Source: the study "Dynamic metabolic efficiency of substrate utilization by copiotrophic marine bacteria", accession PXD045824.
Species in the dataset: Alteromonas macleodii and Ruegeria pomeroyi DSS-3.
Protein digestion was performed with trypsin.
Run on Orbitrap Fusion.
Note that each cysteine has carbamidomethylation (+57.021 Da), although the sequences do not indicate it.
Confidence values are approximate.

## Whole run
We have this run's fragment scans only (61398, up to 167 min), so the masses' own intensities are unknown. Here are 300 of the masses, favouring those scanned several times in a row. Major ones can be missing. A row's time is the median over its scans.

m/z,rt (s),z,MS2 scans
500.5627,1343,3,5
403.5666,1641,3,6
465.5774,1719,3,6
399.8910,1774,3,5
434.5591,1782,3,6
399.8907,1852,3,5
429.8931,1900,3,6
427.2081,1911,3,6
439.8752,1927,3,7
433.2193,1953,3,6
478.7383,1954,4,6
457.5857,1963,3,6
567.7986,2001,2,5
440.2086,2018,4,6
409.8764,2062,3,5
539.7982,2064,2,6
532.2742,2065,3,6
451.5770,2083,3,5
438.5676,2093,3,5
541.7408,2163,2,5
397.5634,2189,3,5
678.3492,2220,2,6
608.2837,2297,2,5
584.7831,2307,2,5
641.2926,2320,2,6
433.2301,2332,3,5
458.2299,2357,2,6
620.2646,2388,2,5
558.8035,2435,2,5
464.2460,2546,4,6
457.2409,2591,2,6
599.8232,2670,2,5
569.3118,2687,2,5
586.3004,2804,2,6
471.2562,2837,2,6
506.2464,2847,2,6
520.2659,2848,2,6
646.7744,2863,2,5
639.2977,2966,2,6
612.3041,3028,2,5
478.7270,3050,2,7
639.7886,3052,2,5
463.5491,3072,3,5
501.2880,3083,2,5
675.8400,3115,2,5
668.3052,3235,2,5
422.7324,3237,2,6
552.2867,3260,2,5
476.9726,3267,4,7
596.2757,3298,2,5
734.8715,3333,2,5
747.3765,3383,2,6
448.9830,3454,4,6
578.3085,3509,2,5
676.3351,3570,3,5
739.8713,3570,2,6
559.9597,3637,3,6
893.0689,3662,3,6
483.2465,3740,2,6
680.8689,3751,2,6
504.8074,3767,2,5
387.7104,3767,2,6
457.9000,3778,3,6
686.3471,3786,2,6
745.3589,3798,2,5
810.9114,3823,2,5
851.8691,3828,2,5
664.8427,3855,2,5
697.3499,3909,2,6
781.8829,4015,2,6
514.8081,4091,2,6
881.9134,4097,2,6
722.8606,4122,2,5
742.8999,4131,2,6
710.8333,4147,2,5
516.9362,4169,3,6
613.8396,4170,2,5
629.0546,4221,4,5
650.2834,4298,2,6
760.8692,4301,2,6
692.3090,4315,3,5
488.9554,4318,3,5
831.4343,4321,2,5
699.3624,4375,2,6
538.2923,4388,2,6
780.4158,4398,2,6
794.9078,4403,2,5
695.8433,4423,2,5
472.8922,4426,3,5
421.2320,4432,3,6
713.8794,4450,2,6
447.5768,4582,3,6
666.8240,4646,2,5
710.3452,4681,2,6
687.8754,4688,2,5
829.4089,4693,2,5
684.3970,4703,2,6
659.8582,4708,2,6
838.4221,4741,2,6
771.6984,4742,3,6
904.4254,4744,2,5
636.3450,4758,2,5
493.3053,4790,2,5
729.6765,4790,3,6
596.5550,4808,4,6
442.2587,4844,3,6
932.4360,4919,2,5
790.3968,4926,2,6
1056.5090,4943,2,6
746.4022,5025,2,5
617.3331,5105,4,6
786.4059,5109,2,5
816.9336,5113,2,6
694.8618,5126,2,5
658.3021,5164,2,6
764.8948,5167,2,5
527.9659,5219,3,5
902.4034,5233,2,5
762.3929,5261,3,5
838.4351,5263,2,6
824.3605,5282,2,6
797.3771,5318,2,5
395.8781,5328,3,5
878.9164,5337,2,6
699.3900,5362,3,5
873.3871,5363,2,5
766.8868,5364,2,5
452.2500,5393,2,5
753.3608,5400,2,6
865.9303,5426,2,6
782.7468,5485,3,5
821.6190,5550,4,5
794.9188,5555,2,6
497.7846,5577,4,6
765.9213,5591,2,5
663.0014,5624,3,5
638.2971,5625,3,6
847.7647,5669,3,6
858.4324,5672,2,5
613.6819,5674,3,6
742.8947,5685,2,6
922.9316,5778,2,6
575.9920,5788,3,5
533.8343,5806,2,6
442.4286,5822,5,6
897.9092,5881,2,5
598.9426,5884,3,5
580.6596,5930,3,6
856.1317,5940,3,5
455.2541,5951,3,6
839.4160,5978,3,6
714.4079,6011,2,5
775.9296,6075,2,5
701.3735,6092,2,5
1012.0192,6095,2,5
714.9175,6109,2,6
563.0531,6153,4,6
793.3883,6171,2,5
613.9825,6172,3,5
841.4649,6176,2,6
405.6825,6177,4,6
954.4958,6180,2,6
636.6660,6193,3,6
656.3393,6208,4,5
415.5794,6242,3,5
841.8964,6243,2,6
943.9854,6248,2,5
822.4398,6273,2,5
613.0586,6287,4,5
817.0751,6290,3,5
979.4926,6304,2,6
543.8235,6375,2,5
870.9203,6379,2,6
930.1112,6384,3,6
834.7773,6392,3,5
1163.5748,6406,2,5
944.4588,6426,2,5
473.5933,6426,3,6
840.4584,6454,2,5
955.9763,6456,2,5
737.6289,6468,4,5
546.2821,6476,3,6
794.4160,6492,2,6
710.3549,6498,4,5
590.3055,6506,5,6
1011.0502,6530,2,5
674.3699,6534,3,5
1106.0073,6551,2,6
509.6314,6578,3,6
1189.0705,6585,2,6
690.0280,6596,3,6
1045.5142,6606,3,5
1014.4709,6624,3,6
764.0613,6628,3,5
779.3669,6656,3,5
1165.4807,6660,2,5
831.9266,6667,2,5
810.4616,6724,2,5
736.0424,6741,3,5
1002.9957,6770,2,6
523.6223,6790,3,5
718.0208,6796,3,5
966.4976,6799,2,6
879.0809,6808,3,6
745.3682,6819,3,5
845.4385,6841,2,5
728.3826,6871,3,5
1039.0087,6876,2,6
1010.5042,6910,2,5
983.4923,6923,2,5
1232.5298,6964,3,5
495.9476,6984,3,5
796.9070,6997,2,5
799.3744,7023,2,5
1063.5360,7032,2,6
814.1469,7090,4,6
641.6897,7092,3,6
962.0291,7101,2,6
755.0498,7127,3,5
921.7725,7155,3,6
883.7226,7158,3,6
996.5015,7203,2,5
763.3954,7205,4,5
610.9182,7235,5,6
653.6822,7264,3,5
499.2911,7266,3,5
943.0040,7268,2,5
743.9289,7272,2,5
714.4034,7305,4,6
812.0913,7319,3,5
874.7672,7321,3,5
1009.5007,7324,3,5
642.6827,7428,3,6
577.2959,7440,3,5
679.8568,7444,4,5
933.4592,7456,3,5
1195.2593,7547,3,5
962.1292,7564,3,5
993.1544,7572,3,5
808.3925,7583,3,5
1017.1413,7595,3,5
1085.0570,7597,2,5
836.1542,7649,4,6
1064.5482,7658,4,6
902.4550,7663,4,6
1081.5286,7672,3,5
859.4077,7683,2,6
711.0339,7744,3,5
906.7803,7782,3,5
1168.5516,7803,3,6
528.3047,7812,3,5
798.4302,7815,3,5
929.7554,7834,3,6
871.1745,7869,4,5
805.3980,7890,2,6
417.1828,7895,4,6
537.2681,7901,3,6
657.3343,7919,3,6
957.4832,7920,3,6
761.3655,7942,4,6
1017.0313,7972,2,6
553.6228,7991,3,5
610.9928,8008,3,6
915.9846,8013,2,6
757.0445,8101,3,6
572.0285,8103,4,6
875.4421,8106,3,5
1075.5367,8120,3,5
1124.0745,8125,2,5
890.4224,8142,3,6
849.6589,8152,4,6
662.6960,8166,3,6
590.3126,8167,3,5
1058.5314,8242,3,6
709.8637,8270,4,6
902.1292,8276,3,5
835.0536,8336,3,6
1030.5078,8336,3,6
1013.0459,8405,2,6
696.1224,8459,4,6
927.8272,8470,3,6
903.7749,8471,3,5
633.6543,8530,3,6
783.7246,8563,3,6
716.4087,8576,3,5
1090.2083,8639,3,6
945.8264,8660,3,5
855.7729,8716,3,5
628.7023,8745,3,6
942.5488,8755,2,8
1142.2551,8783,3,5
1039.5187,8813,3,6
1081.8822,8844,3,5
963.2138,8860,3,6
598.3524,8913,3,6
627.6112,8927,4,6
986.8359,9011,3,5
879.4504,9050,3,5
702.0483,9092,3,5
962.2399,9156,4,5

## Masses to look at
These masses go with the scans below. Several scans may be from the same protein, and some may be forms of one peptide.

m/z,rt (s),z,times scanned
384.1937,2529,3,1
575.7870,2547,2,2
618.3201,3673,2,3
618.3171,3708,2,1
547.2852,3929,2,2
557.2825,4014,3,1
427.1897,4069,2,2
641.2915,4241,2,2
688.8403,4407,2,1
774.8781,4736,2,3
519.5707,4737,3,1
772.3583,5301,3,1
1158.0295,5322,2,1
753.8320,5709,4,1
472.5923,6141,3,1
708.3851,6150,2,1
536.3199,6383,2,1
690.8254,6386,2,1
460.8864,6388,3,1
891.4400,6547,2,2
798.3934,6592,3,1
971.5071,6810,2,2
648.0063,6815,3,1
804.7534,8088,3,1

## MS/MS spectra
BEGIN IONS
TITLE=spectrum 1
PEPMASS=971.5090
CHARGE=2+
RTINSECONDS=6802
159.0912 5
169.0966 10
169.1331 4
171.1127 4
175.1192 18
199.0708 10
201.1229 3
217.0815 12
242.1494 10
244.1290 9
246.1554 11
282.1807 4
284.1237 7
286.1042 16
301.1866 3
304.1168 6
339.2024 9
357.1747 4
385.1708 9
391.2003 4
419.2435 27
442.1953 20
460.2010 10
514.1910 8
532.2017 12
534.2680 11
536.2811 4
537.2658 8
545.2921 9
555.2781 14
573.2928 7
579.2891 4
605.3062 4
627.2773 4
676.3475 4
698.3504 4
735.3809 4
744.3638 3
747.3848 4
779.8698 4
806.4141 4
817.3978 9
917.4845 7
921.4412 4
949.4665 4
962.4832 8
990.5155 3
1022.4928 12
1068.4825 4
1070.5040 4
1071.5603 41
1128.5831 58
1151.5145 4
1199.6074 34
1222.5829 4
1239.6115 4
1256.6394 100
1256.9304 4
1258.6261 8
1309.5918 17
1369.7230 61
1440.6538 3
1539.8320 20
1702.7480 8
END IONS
Peak annotations:
175.1192  y1 +R
419.2435  y3 +ML
534.2680  y4 +D
605.3062  y5 +A
676.3475  y6 +A
747.3848  y7 +A
917.4845  y9 +GL
1071.5603  y11 +PG
536.2811  y11²⁺
1128.5831  y12 +G
1199.6074  y13 +A
1256.6394  y14 +G
1369.7230  y15 +I
1539.8320  y17 +GI
217.0815  b2 +SE
304.1168  b3 +S
460.2010  b5 +VG
573.2928  b6 +I
1239.6115  y14-NH3
199.0708  b2-H2O
286.1042  b3-H2O
385.1708  b4-H2O
442.1953  b5-H2O
555.2781  b6-H2O
545.2921  a6
171.1127  int GI
244.1290  int SVG
Possible identities:
1. SESVGIIGAGPGGLAAADMLR 99%
From: Glutamate synthase, small subunit (gltD, Q5LLZ4)
Probably mixed in: LQFDMSAETDAGVAFDAR, charge 2, m/z 972.45; its peaks: b2 242.1494, y2 246.1554, y5 579.2891, y7 735.3809, y8 806.4141, y9 921.4412, y10 1022.4928, y13 1309.5918

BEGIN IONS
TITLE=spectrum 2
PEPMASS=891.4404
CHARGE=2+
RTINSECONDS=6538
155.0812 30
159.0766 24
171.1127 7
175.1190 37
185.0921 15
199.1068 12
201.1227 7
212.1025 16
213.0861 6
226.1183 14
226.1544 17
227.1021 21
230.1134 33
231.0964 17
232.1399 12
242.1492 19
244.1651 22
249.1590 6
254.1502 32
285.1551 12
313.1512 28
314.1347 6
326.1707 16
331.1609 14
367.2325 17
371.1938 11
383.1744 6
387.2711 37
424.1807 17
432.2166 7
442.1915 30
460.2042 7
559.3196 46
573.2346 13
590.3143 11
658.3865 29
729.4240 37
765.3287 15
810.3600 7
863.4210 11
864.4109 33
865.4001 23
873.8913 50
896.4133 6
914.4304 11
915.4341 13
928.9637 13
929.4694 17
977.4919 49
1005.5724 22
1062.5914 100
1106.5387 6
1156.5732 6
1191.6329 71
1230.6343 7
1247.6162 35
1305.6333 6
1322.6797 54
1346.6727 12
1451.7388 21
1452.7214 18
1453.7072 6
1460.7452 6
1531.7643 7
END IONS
Peak annotations:
175.1190  y1 +R
387.2711  y3 +IV
559.3196  y5 +GD
658.3865  y6 +V
729.4240  y7 +A
1005.5724  y9 +IY
1062.5914  y10 +G
1191.6329  y11 +E
1322.6797  y12 +M
159.0766  b2 +TG
230.1134  b3 +A
331.1609  b4 +T
460.2042  b5 +E
212.1025  b3-H2O
313.1512  b4-H2O
442.1915  b5-H2O
573.2346  b6-H2O
171.1127  int GI
213.0861  int TE-H2O
231.0964  int TE
Possible identities:
1. TGATEMEGIYAVGDIVR 99%
From: Glutamate synthase, small subunit (gltD, Q5LLZ4)

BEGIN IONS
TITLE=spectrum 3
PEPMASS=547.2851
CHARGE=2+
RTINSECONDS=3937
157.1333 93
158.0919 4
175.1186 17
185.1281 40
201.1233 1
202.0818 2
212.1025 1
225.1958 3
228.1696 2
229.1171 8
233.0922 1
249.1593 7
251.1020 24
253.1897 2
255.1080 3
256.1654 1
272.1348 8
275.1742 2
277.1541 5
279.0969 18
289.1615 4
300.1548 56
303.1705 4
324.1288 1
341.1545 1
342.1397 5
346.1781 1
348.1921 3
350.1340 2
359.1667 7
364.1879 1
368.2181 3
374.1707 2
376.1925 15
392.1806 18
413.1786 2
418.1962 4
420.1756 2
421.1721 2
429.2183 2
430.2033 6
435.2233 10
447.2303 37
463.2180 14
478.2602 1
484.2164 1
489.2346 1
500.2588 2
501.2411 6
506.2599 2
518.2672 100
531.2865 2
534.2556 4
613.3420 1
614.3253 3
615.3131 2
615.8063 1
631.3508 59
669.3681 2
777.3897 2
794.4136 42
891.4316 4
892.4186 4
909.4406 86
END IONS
Peak annotations:
175.1186  y1 +R
289.1615  y2 +N
376.1925  y3 +S
447.2303  y4 +A
518.2672  y5 +A
631.3508  y6 +L
794.4136  y7 +Y
909.4406  y8 +D
185.1281  b2 +AI
300.1548  b3 +D
463.2180  b4 +Y
158.0919  y1-NH3
272.1348  y2-NH3
359.1667  y3-NH3
429.2183  y4-H2O
430.2033  y4-NH3
500.2588  y5-H2O
501.2411  y5-NH3
613.3420  y6-H2O
614.3253  y6-NH3
777.3897  y7-NH3
891.4316  y8-H2O
892.4186  y8-NH3
157.1333  a2
435.2233  a4
201.1233  int ID-CO
202.0818  int SN
229.1171  int ID
249.1593  int YL-CO
251.1020  int DY-CO
256.1654  int LAA
277.1541  int YL
279.0969  int DY
348.1921  int YLA
392.1806  int IDY
Possible identities:
1. AIDYLAASNR 99%
From: Glutamate synthase, small subunit (gltD, Q5LLZ4)

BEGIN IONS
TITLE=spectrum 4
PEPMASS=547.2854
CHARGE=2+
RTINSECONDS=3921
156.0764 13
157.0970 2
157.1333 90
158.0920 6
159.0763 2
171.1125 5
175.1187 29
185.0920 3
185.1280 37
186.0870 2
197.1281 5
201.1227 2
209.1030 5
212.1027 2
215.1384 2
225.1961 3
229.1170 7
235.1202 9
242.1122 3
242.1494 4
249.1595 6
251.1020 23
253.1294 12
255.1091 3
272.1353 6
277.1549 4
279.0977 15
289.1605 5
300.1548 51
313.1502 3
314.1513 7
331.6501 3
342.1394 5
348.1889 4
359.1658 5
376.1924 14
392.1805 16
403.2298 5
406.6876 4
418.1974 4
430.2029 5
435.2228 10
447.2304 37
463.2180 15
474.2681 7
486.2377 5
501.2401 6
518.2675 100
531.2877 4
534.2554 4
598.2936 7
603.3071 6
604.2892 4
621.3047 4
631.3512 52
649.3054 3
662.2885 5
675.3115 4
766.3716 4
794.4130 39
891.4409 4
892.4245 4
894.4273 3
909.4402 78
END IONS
The same precursor as scan 3 and at about the same time. Shared peaks include scan 3's y1, y2, y3, y4, y5, y6, y7 and y8.
Peak annotations:
175.1187  y1 +R
289.1605  y2 +N
376.1924  y3 +S
447.2304  y4 +A
518.2675  y5 +A
631.3512  y6 +L
794.4130  y7 +Y
909.4402  y8 +D
185.1280  b2 +AI
300.1548  b3 +D
463.2180  b4 +Y
158.0920  y1-NH3
272.1353  y2-NH3
359.1658  y3-NH3
430.2029  y4-NH3
501.2401  y5-NH3
157.1333  a2
435.2228  a4
159.0763  int AS
201.1227  int ID-CO
229.1170  int ID
249.1595  int YL-CO
251.1020  int DY-CO
277.1549  int YL
279.0977  int DY
348.1889  int YLA
392.1805  int IDY
Possible identities:
1. AIDYLAASNR 99%
From: Glutamate synthase, small subunit (gltD, Q5LLZ4)
Probably mixed in: AAVPSGASTGAYEAVER, charge 3, m/z 545.94; its peaks: b3 242.1494, y3 403.2298, y4 474.2681, y5 603.3071, y6 766.3716, y8 894.4273

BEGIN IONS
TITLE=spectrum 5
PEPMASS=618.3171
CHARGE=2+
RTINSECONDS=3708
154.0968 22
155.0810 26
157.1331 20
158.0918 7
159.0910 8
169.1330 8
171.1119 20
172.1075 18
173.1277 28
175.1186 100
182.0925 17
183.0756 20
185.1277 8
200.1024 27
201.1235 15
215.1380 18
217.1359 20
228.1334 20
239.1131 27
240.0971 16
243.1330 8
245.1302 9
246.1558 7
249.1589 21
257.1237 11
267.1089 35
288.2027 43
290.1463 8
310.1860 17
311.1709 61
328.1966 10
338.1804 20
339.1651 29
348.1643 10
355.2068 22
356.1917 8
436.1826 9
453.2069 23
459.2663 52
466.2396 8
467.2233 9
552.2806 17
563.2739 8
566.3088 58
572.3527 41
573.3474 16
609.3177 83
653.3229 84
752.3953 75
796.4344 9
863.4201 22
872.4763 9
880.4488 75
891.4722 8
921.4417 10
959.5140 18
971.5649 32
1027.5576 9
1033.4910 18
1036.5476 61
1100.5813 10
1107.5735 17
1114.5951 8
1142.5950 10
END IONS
Peak annotations:
175.1186  y1 +R
290.1463  y2 +D
453.2069  y3 +Y
552.2806  y4 +V
653.3229  y5 +T
752.3953  y6 +V
880.4488  y7 +Q
1036.5476  y9 +GV
1107.5735  y10 +A
200.1024  b2 +QA
257.1237  b3 +G
356.1917  b4 +V
158.0918  y1-NH3
436.1826  y3-NH3
863.4201  y7-NH3
182.0925  b2-H2O
183.0756  b2-NH3
239.1131  b3-H2O
240.0971  b3-NH3
338.1804  b4-H2O
339.1651  b4-NH3
466.2396  b5-H2O
467.2233  b5-NH3
172.1075  a2
328.1966  a4
609.3177  parent-H2O²⁺
173.1277  int VT-CO
201.1235  int VT
228.1334  int VQ
Possible identities:
1. QAGVQVTVYDR 90%
From: Glutamate synthase, small subunit (gltD, Q5LLZ4)

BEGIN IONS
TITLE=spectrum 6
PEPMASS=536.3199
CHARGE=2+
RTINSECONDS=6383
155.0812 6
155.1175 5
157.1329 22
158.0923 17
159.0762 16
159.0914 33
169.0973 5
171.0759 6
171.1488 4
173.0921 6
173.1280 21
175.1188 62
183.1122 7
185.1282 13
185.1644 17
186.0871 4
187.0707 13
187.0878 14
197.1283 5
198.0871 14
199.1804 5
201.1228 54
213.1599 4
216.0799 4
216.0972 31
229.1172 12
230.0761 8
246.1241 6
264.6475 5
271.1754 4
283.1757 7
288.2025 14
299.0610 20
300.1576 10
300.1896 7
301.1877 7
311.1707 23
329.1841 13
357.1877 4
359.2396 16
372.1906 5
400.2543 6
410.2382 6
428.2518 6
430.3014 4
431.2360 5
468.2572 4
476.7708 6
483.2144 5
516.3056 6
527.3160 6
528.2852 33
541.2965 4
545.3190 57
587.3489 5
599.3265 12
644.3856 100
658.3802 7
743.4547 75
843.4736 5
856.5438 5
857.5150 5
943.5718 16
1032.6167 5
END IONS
Peak annotations:
175.1188  y1 +R
288.2025  y2 +I
359.2396  y3 +A
545.3190  y4 +W
644.3856  y5 +V
743.4547  y6 +V
856.5438  y7 +L
943.5718  y8 +S
216.0972  b3 +GAS
329.1841  b4 +L
428.2518  b5 +V
527.3160  b6 +V
158.0923  y1-NH3
271.1754  y2-NH3
198.0871  b3-H2O
311.1707  b4-H2O
410.2382  b5-H2O
301.1877  a4
400.2543  a5
157.1329  int AI-CO
159.0762  int AS
173.1280  int SL-CO
183.1122  int SL-H2O
185.1282  int AI
185.1644  int LV-CO
201.1228  int SL
213.1599  int LV
300.1896  int SLV
159.0914  Imm-W
Possible identities:
1. GASLVVWAIR 99%
From: Glutamate synthase, small subunit (gltD, Q5LLZ4)

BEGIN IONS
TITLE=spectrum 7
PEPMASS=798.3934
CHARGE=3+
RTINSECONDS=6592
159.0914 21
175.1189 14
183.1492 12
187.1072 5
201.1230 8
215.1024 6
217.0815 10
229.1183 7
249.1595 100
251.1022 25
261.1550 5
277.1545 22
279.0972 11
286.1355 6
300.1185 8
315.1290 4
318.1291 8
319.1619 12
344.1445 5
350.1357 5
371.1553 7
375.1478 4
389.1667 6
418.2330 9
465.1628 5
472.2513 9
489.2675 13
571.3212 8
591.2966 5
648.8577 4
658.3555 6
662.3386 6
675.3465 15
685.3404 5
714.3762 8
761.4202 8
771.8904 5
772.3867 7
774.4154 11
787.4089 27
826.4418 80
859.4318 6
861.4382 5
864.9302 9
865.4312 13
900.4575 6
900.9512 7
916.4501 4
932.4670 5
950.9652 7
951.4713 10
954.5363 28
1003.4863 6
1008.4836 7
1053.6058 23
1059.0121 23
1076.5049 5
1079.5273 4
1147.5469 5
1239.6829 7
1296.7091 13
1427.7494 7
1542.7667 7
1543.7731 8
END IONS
Peak annotations:
175.1189  y1 +R
571.3212  y5
658.3555  y6 +S
826.4418  y8 +PA
954.5363  y9 +K
1053.6058  y10 +V
1239.6829  y11 +W
1296.7091  y12 +G
648.8577  y12²⁺
1427.7494  y13 +M
714.3762  y13²⁺
1542.7667  y14 +D
771.8904  y14²⁺
864.9302  y15²⁺ +W
900.4575  y16²⁺ +A
950.9652  y17²⁺ +T
1008.4836  y18²⁺ +D
1059.0121  y19²⁺ +T
277.1545  b2 +YI
249.1595  a2
217.0815  int TD
300.1185  int TDT-H2O
318.1291  int TDT
375.1478  int MGW
389.1667  int TDTA
159.0914  Imm-W
772.3867  y14²⁺ isotope
865.4312  y15²⁺ isotope
900.9512  y16²⁺ isotope
951.4713  y17²⁺ isotope
1543.7731  y14 isotope
Possible identities:
1. YITDTAWDMGWVKPASPVAER 99%
From: Glutamate synthase, small subunit (gltD, Q5LLZ4)

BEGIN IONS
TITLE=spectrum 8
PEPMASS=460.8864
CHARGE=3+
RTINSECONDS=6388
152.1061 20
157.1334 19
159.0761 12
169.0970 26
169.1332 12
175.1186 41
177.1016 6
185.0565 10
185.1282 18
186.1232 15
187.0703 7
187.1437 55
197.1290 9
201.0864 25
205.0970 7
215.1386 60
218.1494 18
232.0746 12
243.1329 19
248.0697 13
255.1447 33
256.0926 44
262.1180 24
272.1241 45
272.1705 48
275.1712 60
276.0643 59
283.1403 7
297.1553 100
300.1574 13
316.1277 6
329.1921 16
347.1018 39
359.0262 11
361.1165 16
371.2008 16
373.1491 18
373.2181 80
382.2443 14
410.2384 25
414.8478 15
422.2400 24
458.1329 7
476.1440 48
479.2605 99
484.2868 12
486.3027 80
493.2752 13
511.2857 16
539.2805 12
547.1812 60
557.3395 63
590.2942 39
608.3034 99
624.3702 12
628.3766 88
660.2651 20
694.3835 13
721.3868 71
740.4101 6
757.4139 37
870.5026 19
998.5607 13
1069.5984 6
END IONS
Peak annotations:
218.1494  y2 +AK
275.1712  y3 +G
422.2400  y4 +F
479.2605  y5 +G
608.3034  y6 +E
721.3868  y7 +L
276.0643  b2 +DC
347.1018  b3 +A
476.1440  b4 +E
547.1812  b5 +A
660.2651  b6 +I
590.2942  y6-H2O
458.1329  b4-H2O
248.0697  a2
262.1180  int GFG
272.1241  int AEA
300.1574  int LEG
361.1165  int CAE
Possible identities:
1. DCAEAILEGFGAK 99%
From: Glutamate synthase, small subunit (gltD, Q5LLZ4)
Probably mixed in: LTPAQLEAAITPR, charge 3, m/z 460.93; its peaks: y1 175.1186, b2 215.1386, y2 272.1705, y3 373.2181, y4 486.3027, b5 511.2857, y5 557.3395, b6 624.3702, y6 628.3766, y8 870.5026, y9 998.5607, y10 1069.5984

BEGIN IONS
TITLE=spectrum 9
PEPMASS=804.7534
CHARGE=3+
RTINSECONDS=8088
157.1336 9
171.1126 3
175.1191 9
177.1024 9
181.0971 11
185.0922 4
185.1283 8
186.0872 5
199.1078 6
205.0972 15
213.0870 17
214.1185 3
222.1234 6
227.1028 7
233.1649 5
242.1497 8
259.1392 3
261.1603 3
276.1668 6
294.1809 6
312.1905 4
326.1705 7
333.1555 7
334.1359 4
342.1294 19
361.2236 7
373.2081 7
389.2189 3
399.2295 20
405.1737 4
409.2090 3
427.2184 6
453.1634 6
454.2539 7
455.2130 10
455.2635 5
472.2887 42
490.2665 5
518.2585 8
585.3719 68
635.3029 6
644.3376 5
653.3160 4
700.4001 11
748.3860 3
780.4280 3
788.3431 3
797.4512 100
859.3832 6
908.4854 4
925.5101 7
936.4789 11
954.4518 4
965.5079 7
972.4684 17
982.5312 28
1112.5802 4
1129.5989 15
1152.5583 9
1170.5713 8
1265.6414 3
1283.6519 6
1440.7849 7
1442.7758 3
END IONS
Peak annotations:
175.1191  y1 +R
276.1668  y2 +T
472.2887  y4 +PV
585.3719  y5 +L
700.4001  y6 +D
797.4512  y7 +P
399.2295  y7²⁺
925.5101  y8 +Q
982.5312  y9 +G
1129.5989  y10 +F
1440.7849  y13 +PTL
185.1283  b2 +AL
242.1497  b3 +G
389.2189  b4 +F
518.2585  b5 +E
859.3832  b8 +PED
972.4684  b9 +L
1170.5713  b11 +PT
1283.6519  b12 +L
259.1392  y2-NH3
455.2635  y4-NH3
780.4280  y7-NH3
908.4854  y8-NH3
454.2539  y8-H2O²⁺
965.5079  y9-NH3
1112.5802  y10-NH3
954.4518  b9-H2O
1152.5583  b11-H2O
1265.6414  b12-H2O
157.1336  a2
361.2236  a4
490.2665  a5
171.1126  int LG
177.1024  int GF-CO
181.0971  int PT-H2O
185.0922  int PD-CO
186.0872  int GQ
199.1078  int PT
205.0972  int GF
213.0870  int PD
227.1028  int EP
233.1649  int LF-CO
261.1603  int LF
294.1809  int LPT-H2O
312.1905  int LPT
326.1705  int DLP
333.1555  int FGQ
342.1294  int PED
427.2184  int DLPT
455.2130  int PEDL
644.3376  int PTLFGQ
653.3160  int PEDLPT
Possible identities:
1. ALGFEPEDLPTLFGQPDLPVTR 99%
From: Glutamate synthase, small subunit (gltD, Q5LLZ4)

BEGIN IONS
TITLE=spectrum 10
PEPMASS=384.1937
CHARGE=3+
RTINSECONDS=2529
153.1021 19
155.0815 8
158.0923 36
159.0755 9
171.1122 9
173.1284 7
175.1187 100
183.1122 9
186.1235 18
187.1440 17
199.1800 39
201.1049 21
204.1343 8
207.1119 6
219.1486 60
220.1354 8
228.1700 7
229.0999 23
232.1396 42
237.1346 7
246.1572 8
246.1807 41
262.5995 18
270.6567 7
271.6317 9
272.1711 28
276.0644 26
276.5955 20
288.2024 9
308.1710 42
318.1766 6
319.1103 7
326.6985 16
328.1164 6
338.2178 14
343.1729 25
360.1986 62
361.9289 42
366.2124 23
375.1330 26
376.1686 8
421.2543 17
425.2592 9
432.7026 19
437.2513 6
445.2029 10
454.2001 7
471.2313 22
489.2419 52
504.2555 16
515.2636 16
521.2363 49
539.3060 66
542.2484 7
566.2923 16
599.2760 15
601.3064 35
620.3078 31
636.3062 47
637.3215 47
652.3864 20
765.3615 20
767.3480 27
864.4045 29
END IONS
Peak annotations:
175.1187  y1 +R
232.1396  y2 +G
360.1986  y3 +Q
489.2419  y4 +E
636.3062  y5 +F
767.3480  y6 +M
864.4045  y7 +P
432.7026  y7²⁺
159.0755  b2 +TG
515.2636  b5 +KPM
158.0923  y1-NH3
343.1729  y3-NH3
471.2313  y4-H2O
366.2124  b4-H2O
376.1686  int PMF
Possible identities:
1. TGKPMFEQGR 99%
From: Lipid A biosynthesis lauroyl acyltransferase, putative (SPO2310, Q5LR22)

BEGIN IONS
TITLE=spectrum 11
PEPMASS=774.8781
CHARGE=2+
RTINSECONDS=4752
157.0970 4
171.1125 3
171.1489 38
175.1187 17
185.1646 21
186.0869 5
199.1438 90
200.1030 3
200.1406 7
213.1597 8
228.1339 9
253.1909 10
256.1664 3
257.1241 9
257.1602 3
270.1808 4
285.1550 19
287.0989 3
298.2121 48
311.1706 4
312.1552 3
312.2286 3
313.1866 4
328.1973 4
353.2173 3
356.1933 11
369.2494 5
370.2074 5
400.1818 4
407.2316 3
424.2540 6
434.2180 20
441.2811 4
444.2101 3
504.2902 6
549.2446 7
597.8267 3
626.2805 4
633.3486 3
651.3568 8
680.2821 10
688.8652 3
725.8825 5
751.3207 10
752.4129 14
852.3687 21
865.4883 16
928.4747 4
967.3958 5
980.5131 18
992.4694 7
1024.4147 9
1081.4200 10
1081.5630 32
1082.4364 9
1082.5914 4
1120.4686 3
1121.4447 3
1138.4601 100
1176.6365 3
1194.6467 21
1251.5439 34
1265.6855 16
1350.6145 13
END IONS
Peak annotations:
175.1187  y1 +R
434.2180  y3 +CV
549.2446  y4 +D
680.2821  y5 +M
751.3207  y6 +A
852.3687  y7 +T
967.3958  y8 +D
1024.4147  y9 +G
1138.4601  y11 +GG
1251.5439  y12 +I
626.2805  y12²⁺
1350.6145  y13 +V
199.1438  b2 +VV
298.2121  b3 +V
257.1602  y2-NH3
171.1489  a2
171.1125  int IG
185.1646  int VI-CO
213.1597  int VI
228.1339  int IGG
270.1808  int VIG
287.0989  int GGGD
312.2286  int VVI
369.2494  int VVIG
Possible identities:
1. VVVIGGGDTAMDCVR 99%
From: Glutamate synthase, small subunit (gltD, Q5LLZ4)
Probably mixed in: VGQALTDLTFSNKR, charge 2, m/z 775.42; its peaks: b2 157.0970, b3 285.1550, b4 356.1933, y4 504.2902, y5 651.3568, y7 865.4883, y8 980.5131, y9 1081.5630, y10 1194.6467, y11 1265.6855

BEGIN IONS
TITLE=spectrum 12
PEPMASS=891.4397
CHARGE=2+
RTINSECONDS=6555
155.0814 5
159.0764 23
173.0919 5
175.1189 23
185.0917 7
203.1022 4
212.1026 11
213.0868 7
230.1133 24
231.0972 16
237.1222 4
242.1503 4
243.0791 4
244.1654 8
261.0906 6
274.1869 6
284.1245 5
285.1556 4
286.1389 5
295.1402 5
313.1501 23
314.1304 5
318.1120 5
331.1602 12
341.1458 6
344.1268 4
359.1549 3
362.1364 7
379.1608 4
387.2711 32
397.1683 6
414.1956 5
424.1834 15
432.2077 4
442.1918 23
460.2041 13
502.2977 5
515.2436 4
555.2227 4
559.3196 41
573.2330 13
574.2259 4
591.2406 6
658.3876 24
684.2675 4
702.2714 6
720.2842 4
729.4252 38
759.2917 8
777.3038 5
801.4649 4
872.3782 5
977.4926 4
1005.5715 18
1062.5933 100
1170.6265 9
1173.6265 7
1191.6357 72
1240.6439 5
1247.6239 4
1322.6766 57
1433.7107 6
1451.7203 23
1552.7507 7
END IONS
Same precursor as scan 2 and at about the same time. Recurring here: scan 2's y3, y5, y6, y7, y9, y10, y11 and y12.
Peak annotations:
175.1189  y1 +R
274.1869  y2 +V
387.2711  y3 +I
502.2977  y4 +D
559.3196  y5 +G
658.3876  y6 +V
729.4252  y7 +A
1005.5715  y9 +IY
1062.5933  y10 +G
1191.6357  y11 +E
1322.6766  y12 +M
1451.7203  y13 +E
159.0764  b2 +TG
230.1133  b3 +A
331.1602  b4 +T
460.2041  b5 +E
591.2406  b6 +M
720.2842  b7 +E
777.3038  b8 +G
1173.6265  y11-H2O
1433.7107  y13-H2O
212.1026  b3-H2O
313.1501  b4-H2O
442.1918  b5-H2O
573.2330  b6-H2O
702.2714  b7-H2O
759.2917  b8-H2O
872.3782  b9-H2O
432.2077  a5
155.0814  int AT-H2O
173.0919  int AT
203.1022  int TE-CO
213.0868  int TE-H2O
231.0972  int TE
243.0791  int EM-H2O
261.0906  int EM
286.1389  int GDI
318.1120  int MEG
344.1268  int TEM-H2O
359.1549  int GATE
362.1364  int TEM
Possible identities:
1. TGATEMEGIYAVGDIVR 99%
From: Glutamate synthase, small subunit (gltD, Q5LLZ4)

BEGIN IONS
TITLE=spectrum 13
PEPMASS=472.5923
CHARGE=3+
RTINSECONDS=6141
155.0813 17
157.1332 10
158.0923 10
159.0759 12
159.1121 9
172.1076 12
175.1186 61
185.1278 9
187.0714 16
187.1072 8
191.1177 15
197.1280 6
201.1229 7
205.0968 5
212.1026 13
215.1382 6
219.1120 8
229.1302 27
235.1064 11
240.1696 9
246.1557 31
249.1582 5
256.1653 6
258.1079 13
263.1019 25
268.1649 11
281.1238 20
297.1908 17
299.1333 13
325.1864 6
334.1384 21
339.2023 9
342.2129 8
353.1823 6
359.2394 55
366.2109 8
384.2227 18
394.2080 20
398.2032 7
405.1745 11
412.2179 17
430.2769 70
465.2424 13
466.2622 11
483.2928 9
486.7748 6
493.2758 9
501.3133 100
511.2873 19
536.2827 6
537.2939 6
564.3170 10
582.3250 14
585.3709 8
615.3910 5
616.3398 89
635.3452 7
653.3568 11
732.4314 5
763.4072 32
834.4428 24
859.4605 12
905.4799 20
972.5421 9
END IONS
Peak annotations:
175.1186  y1 +R
246.1557  y2 +A
359.2394  y3 +I
430.2769  y4 +A
501.3133  y5 +A
616.3398  y6 +D
763.4072  y7 +F
834.4428  y8 +A
905.4799  y9 +A
187.1072  b2 +VS
398.2032  b5 +GPG
511.2873  b6 +I
582.3250  b7 +A
653.3568  b8 +A
158.0923  y1-NH3
229.1302  y2-NH3
342.2129  y3-NH3
493.2758  b6-H2O
564.3170  b7-H2O
635.3452  b8-H2O
159.1121  a2
483.2928  a6
155.0813  int GP
157.1332  int IA-CO
159.0759  int DA-CO
185.1278  int IA
187.0714  int DA
191.1177  int AF-CO
212.1026  int GPG
219.1120  int AF
235.1064  int FD-CO
256.1653  int IAA
258.1079  int DAA
263.1019  int FD
268.1649  int PGI
299.1333  int SGPG
325.1864  int GPGI
334.1384  int AFD
339.2023  int PGIA
405.1745  int AAFD
Possible identities:
1. VSGPGIAAFDAAIAR 99%
From: Lipid A biosynthesis lauroyl acyltransferase, putative (SPO2310, Q5LR22)

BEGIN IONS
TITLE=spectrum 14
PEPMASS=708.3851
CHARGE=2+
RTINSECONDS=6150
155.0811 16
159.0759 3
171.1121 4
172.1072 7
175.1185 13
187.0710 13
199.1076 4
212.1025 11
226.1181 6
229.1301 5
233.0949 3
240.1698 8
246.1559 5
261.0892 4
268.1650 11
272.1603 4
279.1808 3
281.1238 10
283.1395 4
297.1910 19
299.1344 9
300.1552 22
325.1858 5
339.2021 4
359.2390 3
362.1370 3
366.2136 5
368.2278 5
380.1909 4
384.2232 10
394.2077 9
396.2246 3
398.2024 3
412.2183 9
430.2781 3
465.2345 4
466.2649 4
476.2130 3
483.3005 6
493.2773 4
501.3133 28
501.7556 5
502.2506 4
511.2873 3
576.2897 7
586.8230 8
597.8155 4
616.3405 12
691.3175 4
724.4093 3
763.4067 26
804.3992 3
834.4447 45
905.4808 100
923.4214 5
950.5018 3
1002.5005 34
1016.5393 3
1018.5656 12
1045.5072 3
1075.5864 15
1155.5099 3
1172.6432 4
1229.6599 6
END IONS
Same neutral mass as scan 13, at another charge and at about the same time. Recurring here: scan 13's y2, y3, y4, y5, y6, y7, y8 and y9.
Peak annotations:
175.1185  y1 +R
246.1559  y2 +A
359.2390  y3 +I
430.2781  y4 +A
501.3133  y5 +A
616.3405  y6 +D
763.4067  y7 +F
834.4447  y8 +A
905.4808  y9 +A
1018.5656  y10 +I
1075.5864  y11 +G
1172.6432  y12 +P
586.8230  y12²⁺
1229.6599  y13 +G
398.2024  b5
511.2873  b6 +I
229.1301  y2-NH3
226.1181  b3-H2O
380.1909  b5-H2O
493.2773  b6-H2O
155.0811  int GP
159.0759  int DA-CO
171.1121  int GI
187.0710  int DA
212.1025  int GPG
268.1650  int PGI
299.1344  int SGPG
325.1858  int GPGI
339.2021  int PGIA
Possible identities:
1. VSGPGIAAFDAAIAR 99%
From: Lipid A biosynthesis lauroyl acyltransferase, putative (SPO2310, Q5LR22)

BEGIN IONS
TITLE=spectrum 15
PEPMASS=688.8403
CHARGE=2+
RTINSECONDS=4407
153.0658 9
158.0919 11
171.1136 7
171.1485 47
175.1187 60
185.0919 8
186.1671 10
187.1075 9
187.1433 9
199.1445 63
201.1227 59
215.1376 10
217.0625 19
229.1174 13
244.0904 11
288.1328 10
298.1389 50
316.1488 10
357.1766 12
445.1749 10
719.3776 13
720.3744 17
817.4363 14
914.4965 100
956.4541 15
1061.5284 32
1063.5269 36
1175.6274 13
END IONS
Peak annotations:
817.4363  y9
914.4965  y10 +P
1061.5284  y11 +M(+15.99)
229.1174  b2 +DL
316.1488  b3 +S
298.1389  b3-H2O
445.1749  b4-H2O
201.1227  a2
171.1136  int GL
357.1766  int GGIE
Possible identities:
1. DLSM(+15.99)PGSGLGGIEK 90%
From: Glutamate synthase, small subunit (gltD, Q5LLZ4)

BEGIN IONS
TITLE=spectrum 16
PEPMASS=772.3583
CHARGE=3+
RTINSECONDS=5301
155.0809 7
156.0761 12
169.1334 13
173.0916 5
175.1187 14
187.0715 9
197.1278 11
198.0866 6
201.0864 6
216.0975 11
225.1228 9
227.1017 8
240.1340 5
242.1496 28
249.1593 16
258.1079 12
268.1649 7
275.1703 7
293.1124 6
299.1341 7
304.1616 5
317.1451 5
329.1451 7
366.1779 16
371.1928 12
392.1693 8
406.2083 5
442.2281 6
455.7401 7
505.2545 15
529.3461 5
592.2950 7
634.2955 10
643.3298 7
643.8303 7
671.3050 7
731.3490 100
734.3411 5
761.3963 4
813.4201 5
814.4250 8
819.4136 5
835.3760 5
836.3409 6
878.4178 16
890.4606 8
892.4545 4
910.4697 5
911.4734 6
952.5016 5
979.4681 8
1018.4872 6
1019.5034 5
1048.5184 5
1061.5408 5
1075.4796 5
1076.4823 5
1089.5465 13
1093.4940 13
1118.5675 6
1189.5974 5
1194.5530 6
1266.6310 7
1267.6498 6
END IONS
Peak annotations:
175.1187  y1 +R
392.1693  y3 +CG
505.2545  y4 +I
634.2955  y5 +E
731.3490  y6 +P
366.1779  y6²⁺
878.4178  y7 +F
979.4681  y8 +T
1194.5530  y10 +TN
242.1496  b2 +LQ
371.1928  b3 +E
442.2281  b4 +A
734.3411  b6 +YE
835.3760  b7 +T
1076.4823  y9-NH3
225.1228  b2-NH3
155.0809  int AT-H2O
173.0916  int AT
198.0866  int SQ-H2O
201.0864  int EA
216.0975  int SQ
227.1017  int PE
293.1124  int YE
299.1341  int TSQ-H2O
317.1451  int TSQ
329.1451  int QEA
Possible identities:
1. LQEAYETSQATNTFPEICGR 99%
From: Glutamate synthase, small subunit (gltD, Q5LLZ4)
Probably mixed in: ADAPVAQAQVWMGAK, charge 2, m/z 771.89; its peaks: b2 187.0715, b3 258.1079, y3 275.1703, y4 406.2083, y7 819.4136, y10 1089.5465

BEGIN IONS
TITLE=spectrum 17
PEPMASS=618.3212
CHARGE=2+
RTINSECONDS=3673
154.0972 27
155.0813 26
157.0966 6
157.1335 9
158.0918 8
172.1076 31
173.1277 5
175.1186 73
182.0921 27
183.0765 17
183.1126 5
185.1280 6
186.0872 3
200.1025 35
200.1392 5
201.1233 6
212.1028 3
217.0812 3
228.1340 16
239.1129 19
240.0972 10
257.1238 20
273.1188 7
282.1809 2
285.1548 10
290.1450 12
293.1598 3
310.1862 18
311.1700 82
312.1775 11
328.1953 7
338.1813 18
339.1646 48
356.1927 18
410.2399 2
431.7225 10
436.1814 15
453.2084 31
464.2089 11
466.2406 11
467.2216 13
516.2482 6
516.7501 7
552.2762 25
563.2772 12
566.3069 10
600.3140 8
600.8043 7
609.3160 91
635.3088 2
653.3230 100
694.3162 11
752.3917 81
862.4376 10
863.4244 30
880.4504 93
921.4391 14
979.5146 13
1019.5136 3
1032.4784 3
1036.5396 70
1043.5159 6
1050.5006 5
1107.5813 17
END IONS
Same precursor as scan 5. Recurring here: scan 5's y2, y3, y4, y5, y6, y7, y9 and y10.
Peak annotations:
175.1186  y1 +R
290.1450  y2 +D
453.2084  y3 +Y
552.2762  y4 +V
653.3230  y5 +T
752.3917  y6 +V
880.4504  y7 +Q
979.5146  y8 +V
1036.5396  y9 +G
1107.5813  y10 +A
200.1025  b2 +QA
257.1238  b3 +G
356.1927  b4 +V
158.0918  y1-NH3
273.1188  y2-NH3
436.1814  y3-NH3
635.3088  y5-H2O
862.4376  y7-H2O
863.4244  y7-NH3
431.7225  y7-H2O²⁺
1019.5136  y9-NH3
182.0921  b2-H2O
183.0765  b2-NH3
239.1129  b3-H2O
240.0972  b3-NH3
338.1813  b4-H2O
339.1646  b4-NH3
466.2406  b5-H2O
467.2216  b5-NH3
1043.5159  b10-H2O
172.1076  a2
328.1953  a4
609.3160  parent-H2O²⁺
157.0966  int GV
173.1277  int VT-CO
183.1126  int VT-H2O
200.1392  int VQ-CO
201.1233  int VT
228.1340  int VQ
285.1548  int GVQ
Possible identities:
1. QAGVQVTVYDR 99%
From: Glutamate synthase, small subunit (gltD, Q5LLZ4)

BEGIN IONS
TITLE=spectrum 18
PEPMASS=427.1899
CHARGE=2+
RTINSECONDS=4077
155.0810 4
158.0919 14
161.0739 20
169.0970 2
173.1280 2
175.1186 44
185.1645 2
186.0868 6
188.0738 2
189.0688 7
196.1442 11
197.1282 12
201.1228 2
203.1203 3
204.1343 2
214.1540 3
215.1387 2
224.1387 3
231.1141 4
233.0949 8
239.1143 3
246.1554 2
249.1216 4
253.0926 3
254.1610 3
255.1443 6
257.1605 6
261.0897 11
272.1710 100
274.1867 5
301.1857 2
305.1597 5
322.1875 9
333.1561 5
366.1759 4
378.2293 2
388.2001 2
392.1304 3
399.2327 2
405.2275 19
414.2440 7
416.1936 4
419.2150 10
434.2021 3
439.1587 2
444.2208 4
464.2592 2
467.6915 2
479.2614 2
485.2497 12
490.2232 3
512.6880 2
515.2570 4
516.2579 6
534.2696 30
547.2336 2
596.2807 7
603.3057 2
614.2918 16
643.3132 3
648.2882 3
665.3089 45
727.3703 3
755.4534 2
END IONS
Peak annotations:
175.1186  y1 +R
274.1867  y2 +V
405.2275  y3 +M
534.2696  y4 +E
665.3089  y5 +M
333.1561  y5²⁺
189.0688  b2 +GM
158.0919  y1-NH3
257.1605  y2-NH3
388.2001  y3-NH3
516.2579  y4-H2O
648.2882  y5-NH3
161.0739  a2
392.1304  int MME
Possible identities:
1. GMMEMVR 99%
From: Lipid A biosynthesis lauroyl acyltransferase, putative (SPO2310, Q5LR22)
Probably mixed in: AIHAAAQALVAAAKPAAR, charge 4, m/z 426.00; its peaks: y2 246.1554, b3 322.1875, y4 414.2440, b5 464.2592, y8 755.4534

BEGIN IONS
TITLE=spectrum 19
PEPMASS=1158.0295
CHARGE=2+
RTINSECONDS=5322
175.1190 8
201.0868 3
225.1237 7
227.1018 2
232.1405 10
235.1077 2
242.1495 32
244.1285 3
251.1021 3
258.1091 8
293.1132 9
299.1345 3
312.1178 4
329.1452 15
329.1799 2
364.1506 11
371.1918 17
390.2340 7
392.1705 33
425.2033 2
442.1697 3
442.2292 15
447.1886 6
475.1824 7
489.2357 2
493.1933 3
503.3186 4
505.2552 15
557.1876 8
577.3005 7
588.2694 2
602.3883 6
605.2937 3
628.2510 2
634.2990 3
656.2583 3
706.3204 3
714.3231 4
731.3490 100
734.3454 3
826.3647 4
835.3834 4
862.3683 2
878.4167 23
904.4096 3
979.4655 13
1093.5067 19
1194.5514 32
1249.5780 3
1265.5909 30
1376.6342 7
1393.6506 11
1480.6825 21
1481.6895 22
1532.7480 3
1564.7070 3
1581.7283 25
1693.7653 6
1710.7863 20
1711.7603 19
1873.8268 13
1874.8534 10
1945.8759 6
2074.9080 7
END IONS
Same neutral mass as scan 16, in a different charge state and at about the same time. Shared peaks include scan 16's y1, y3, y4, y5, y6, y7, y8 and y10.
Peak annotations:
175.1190  y1 +R
232.1405  y2 +G
392.1705  y3 +C
505.2552  y4 +I
634.2990  y5 +E
731.3490  y6 +P
878.4167  y7 +F
979.4655  y8 +T
1093.5067  y9 +N
1194.5514  y10 +T
1265.5909  y11 +A
1393.6506  y12 +Q
1480.6825  y13 +S
1581.7283  y14 +T
1710.7863  y15 +E
1873.8268  y16 +Y
242.1495  b2 +LQ
371.1918  b3 +E
442.2292  b4 +A
605.2937  b5 +Y
835.3834  b7 +ET
714.3231  y6-NH3
1376.6342  y12-NH3
1564.7070  y14-NH3
225.1237  b2-NH3
425.2033  b4-NH3
588.2694  b5-NH3
904.4096  b8-H2O
577.3005  a5
201.0868  int EA
227.1018  int PE
235.1077  int AY
258.1091  int QE
293.1132  int YE
329.1452  int QEA
364.1506  int EAY
493.1933  int EAYE
1481.6895  y13 isotope
Possible identities:
1. LQEAYETSQATNTFPEICGR 99%
From: Glutamate synthase, small subunit (gltD, Q5LLZ4)

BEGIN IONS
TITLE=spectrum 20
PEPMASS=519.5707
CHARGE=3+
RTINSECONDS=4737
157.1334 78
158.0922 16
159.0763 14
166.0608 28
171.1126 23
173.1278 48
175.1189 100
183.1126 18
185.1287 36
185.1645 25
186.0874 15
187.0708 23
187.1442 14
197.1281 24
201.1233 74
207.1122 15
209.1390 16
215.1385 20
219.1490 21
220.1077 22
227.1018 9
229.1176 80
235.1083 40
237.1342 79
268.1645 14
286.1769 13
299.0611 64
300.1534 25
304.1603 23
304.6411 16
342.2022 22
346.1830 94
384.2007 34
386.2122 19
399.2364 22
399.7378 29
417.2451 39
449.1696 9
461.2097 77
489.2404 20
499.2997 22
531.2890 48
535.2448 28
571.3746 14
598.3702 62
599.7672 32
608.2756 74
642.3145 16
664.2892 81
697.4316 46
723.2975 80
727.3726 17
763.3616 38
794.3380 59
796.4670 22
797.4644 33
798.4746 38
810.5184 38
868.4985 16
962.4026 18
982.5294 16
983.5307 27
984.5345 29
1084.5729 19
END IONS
Peak annotations:
175.1189  y1 +R
346.1830  y3 +NG
461.2097  y4 +D
608.2756  y5 +F
304.6411  y5²⁺
723.2975  y6 +D
794.3380  y7 +A
535.2448  b5
664.2892  b6 +E
763.3616  b7 +V
158.0922  y1-NH3
300.1534  int EVA
Possible identities:
1. KSFGDEVADFDNGR 99%
From: Glutamate synthase, small subunit (gltD, Q5LLZ4)

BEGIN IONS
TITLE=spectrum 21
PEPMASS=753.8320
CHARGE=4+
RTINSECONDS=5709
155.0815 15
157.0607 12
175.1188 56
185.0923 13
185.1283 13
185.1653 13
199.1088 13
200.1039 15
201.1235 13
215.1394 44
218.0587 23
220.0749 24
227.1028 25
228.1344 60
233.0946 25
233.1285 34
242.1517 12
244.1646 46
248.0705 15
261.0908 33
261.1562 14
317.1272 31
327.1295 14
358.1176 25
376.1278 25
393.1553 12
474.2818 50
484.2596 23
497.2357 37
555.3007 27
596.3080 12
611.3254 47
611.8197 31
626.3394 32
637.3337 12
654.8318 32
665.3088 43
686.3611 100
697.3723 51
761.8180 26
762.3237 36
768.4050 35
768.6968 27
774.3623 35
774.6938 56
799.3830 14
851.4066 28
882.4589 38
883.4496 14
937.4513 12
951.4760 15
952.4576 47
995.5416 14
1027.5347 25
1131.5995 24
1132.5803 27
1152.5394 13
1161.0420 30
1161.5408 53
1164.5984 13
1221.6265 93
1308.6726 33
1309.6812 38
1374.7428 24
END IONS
Peak annotations:
175.1188  y1 +R
474.2818  y3 +WL
686.3611  y5 +PD
1027.5347  y8 +NNI
1164.5984  y9 +H
1374.7428  y11 +PL
1161.0420  y18²⁺
774.3623  y18³⁺
248.0705  b2 +CS
376.1278  b3 +Q
1152.5394  y18-NH3²⁺
358.1176  b3-H2O
220.0749  a2
317.1272  int CGV
774.6938  y18³⁺ isotope
1161.5408  y18²⁺ isotope
Possible identities:
1. CSQCGVPYCQTHCPLHNNIPDWLR 90%
From: Glutamate synthase, small subunit (gltD, Q5LLZ4)
Probably mixed in: QASGLGVVQLSPELNAAAATHAR, charge 3, m/z 754.40; its peaks: b2 200.1039, y4 484.2596, y5 555.3007, y6 626.3394, y7 697.3723, y9 882.4589, y10 995.5416, y13 1308.6726

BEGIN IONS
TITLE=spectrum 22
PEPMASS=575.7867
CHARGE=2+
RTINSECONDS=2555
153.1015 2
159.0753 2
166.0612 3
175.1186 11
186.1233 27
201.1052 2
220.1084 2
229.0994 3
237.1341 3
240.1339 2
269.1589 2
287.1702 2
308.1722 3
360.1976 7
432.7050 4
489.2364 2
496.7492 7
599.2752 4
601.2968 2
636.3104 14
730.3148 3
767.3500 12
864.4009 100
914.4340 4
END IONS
The same neutral mass as scan 10, in a different charge state and at about the same time. Recurring here: scan 10's b2, y1, y3, y4, y5, y6, y7 and y7²⁺.
Peak annotations:
175.1186  y1 +R
360.1976  y3 +QG
489.2364  y4 +E
636.3104  y5 +F
767.3500  y6 +M
864.4009  y7 +P
432.7050  y7²⁺
496.7492  y8²⁺ +K
159.0753  b2 +TG
287.1702  b3 +K
269.1589  b3-H2O
186.1233  int GK
201.1052  int PM-CO
229.0994  int PM
Possible identities:
1. TGKPMFEQGR 99%
From: Lipid A biosynthesis lauroyl acyltransferase, putative (SPO2310, Q5LR22)

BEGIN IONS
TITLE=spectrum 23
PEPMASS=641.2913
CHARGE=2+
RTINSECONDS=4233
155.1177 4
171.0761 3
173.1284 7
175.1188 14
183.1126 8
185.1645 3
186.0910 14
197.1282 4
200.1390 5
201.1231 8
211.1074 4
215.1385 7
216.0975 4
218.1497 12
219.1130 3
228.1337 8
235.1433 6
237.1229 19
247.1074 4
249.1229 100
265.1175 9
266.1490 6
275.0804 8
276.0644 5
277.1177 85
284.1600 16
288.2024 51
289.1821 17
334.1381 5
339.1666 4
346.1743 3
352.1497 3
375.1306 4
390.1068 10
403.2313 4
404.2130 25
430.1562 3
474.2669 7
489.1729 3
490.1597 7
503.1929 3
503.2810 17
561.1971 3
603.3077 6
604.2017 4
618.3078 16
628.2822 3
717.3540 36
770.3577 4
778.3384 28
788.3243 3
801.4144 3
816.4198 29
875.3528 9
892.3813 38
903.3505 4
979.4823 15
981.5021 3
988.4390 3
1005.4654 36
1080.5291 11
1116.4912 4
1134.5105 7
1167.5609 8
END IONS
Peak annotations:
218.1497  y2 +AK
404.2130  y4 +DA
503.2810  y5 +V
618.3078  y6 +D
778.3384  y7 +C
892.3813  y8 +N
1005.4654  y9 +L
1134.5105  y10 +E
277.1177  b2 +FE
200.1390  y2-H2O
201.1231  y2-NH3
875.3528  y8-NH3
988.4390  y9-NH3
1116.4912  y10-H2O
249.1229  a2
228.1337  int LN
275.0804  int NC
276.0644  int CD
375.1306  int CDV
390.1068  int NCD
489.1729  int NCDV
490.1597  int CDVD
503.1929  int LNCD
Possible identities:
1. FELNCDVDAAK 99%
From: Glutamate synthase, small subunit (gltD, Q5LLZ4)
Probably mixed in: LSTYVNEADIR, charge 2, m/z 640.83; its peaks: y1 175.1188, y2 288.2024, y3 403.2313, y4 474.2669, y5 603.3077, y6 717.3540, y7 816.4198, y8 979.4823, y9 1080.5291, y10 1167.5609

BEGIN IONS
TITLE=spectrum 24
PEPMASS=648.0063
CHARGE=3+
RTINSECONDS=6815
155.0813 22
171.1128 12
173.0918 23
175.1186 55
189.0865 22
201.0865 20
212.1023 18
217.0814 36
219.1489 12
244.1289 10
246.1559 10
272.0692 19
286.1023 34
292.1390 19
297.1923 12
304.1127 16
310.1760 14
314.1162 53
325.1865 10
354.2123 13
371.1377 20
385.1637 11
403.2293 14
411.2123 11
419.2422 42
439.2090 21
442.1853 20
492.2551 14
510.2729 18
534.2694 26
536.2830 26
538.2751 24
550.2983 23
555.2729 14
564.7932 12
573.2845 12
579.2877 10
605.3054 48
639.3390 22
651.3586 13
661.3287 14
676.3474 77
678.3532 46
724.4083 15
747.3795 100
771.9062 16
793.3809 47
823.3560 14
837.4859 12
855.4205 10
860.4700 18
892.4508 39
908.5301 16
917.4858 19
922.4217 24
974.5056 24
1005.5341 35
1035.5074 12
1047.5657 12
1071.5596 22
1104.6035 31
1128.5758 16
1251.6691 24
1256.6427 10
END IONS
The same neutral mass as scan 1, at another charge and at about the same time. Recurring here: that scan's y5, y6, y7, y9, y11, y11²⁺, y12 and y14.
Peak annotations:
175.1186  y1 +R
419.2422  y3 +ML
534.2694  y4 +D
605.3054  y5 +A
676.3474  y6 +A
747.3795  y7 +A
860.4700  y8 +L
917.4858  y9 +G
974.5056  y10 +G
1071.5596  y11 +P
536.2830  y11²⁺
1128.5758  y12 +G
564.7932  y12²⁺
1256.6427  y14 +GA
217.0814  b2 +SE
304.1127  b3 +S
573.2845  b6 +VGI
286.1023  b3-H2O
555.2729  b6-H2O
189.0865  a2
155.0813  int GP
171.1128  int GI
212.1023  int GPG
244.1289  int SVG
325.1865  int PGGL
Possible identities:
1. SESVGIIGAGPGGLAAADMLR 99%
From: Glutamate synthase, small subunit (gltD, Q5LLZ4)
Probably mixed in: EAMAPGHFVIVDQFIDR, charge 3, m/z 648.99; its peaks: b2 201.0865, y3 403.2293, y4 550.2983, y5 678.3532, y6 793.3809, y7 892.4508, y8 1005.5341, y9 1104.6035, y10 1251.6691

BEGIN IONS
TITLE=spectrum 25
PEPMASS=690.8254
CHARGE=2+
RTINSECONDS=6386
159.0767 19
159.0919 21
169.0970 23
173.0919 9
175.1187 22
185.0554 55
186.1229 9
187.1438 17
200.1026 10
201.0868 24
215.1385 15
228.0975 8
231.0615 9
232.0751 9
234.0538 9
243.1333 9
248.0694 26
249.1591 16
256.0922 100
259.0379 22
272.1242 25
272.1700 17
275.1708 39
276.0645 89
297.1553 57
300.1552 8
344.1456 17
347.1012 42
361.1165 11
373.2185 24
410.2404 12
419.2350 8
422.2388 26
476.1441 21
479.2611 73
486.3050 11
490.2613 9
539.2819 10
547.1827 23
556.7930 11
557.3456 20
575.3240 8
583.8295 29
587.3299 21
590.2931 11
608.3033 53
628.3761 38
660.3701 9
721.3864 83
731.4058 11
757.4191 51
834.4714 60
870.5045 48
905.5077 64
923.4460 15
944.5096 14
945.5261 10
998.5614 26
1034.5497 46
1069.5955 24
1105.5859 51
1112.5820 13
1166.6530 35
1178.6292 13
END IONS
The same neutral mass as scan 8, at another charge and at about the same time. Recurring here: that scan's b3, b4, b5, y3, y4, y5, y6 and y7.
Peak annotations:
275.1708  y3 +GAK
422.2388  y4 +F
479.2611  y5 +G
608.3033  y6 +E
721.3864  y7 +L
834.4714  y8 +I
905.5077  y9 +A
1034.5497  y10 +E
1105.5859  y11 +A
276.0645  b2 +DC
347.1012  b3 +A
476.1441  b4 +E
547.1827  b5 +A
590.2931  y6-H2O
248.0694  a2
173.0919  int AE-CO
201.0868  int AE
215.1385  int LE-CO
232.0751  int CA
243.1333  int LE
272.1242  int AEA
300.1552  int LEG
361.1165  int CAE
Possible identities:
1. DCAEAILEGFGAK 99%
From: Glutamate synthase, small subunit (gltD, Q5LLZ4)

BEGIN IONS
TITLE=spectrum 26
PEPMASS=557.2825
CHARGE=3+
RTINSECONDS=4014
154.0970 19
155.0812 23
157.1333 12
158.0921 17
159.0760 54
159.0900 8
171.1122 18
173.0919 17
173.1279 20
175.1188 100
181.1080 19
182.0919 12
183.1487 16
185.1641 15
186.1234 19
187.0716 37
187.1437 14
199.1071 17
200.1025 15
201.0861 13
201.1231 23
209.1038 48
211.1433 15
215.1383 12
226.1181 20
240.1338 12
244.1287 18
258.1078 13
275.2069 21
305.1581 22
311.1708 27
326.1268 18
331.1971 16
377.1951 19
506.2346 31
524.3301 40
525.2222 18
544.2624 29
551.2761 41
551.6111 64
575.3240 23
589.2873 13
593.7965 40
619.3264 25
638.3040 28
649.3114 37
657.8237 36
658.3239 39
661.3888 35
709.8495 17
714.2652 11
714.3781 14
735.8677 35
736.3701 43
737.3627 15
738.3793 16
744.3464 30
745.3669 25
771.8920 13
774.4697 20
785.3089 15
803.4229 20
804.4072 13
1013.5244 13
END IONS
Peak annotations:
175.1188  y1 +R
305.1581  y4²⁺ +RYD
544.2624  y8²⁺
593.7965  y9²⁺ +V
657.8237  y10²⁺ +Q
735.8677  y12²⁺ +GV
200.1025  b2 +QA
158.0921  y1-NH3
649.3114  y10-NH3²⁺
182.0919  b2-H2O
551.2761  parent-H2O³⁺
551.6111  parent-H2O³⁺ isotope
658.3239  y10²⁺ isotope
736.3701  y12²⁺ isotope
Possible identities:
1. QAGVQVTVYDRYDR 90%
From: Glutamate synthase, small subunit (gltD, Q5LLZ4)

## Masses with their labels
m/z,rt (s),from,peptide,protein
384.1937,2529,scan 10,TGKPMFEQGR,"Lipid A biosynthesis lauroyl acyltransferase, putative (Q5LR22)"
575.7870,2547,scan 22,TGKPMFEQGR,"Lipid A biosynthesis lauroyl acyltransferase, putative (Q5LR22)"
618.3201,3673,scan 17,QAGVQVTVYDR,gltD
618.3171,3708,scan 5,QAGVQVTVYDR,gltD
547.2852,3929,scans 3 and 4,AIDYLAASNR,gltD
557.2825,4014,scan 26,QAGVQVTVYDRYDR,gltD
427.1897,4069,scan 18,GMMEMVR,"Lipid A biosynthesis lauroyl acyltransferase, putative (Q5LR22)"
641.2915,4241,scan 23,FELNCDVDAAK,gltD
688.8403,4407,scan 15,DLSM(+15.99)PGSGLGGIEK,gltD
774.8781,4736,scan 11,VVVIGGGDTAMDCVR,gltD
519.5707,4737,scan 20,KSFGDEVADFDNGR,gltD
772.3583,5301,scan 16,LQEAYETSQATNTFPEICGR,gltD
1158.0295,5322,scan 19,LQEAYETSQATNTFPEICGR,gltD
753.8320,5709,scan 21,CSQCGVPYCQTHCPLHNNIPDWLR,gltD
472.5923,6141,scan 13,VSGPGIAAFDAAIAR,"Lipid A biosynthesis lauroyl acyltransferase, putative (Q5LR22)"
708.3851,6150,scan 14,VSGPGIAAFDAAIAR,"Lipid A biosynthesis lauroyl acyltransferase, putative (Q5LR22)"
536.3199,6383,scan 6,GASLVVWAIR,gltD
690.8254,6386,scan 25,DCAEAILEGFGAK,gltD
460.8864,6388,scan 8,DCAEAILEGFGAK,gltD
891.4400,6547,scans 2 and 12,TGATEMEGIYAVGDIVR,gltD
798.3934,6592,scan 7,YITDTAWDMGWVKPASPVAER,gltD
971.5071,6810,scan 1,SESVGIIGAGPGGLAAADMLR,gltD
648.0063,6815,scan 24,SESVGIIGAGPGGLAAADMLR,gltD
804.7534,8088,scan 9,ALGFEPEDLPTLFGQPDLPVTR,gltD

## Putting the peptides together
- Scans 1, 2, 3, 4, 5, 6, 7, 8, 9, 11, 12, 15, 16, 17, 19, 20, 21, 23, 24, 25 and 26: 15 peptides of Glutamate synthase, small subunit (gltD, Q5LLZ4). These scans cover residues 48-71, 78-97, 127-182, 215-225, 247-284, 292-306, 398-419, 429-455 and 459-471 of its 477 residues.
- Scans 10, 13, 14, 18 and 22: 3 peptides of Lipid A biosynthesis lauroyl acyltransferase, putative (SPO2310, Q5LR22). These scans cover residues 108-122, 174-183 and 185-191 of its 308 residues.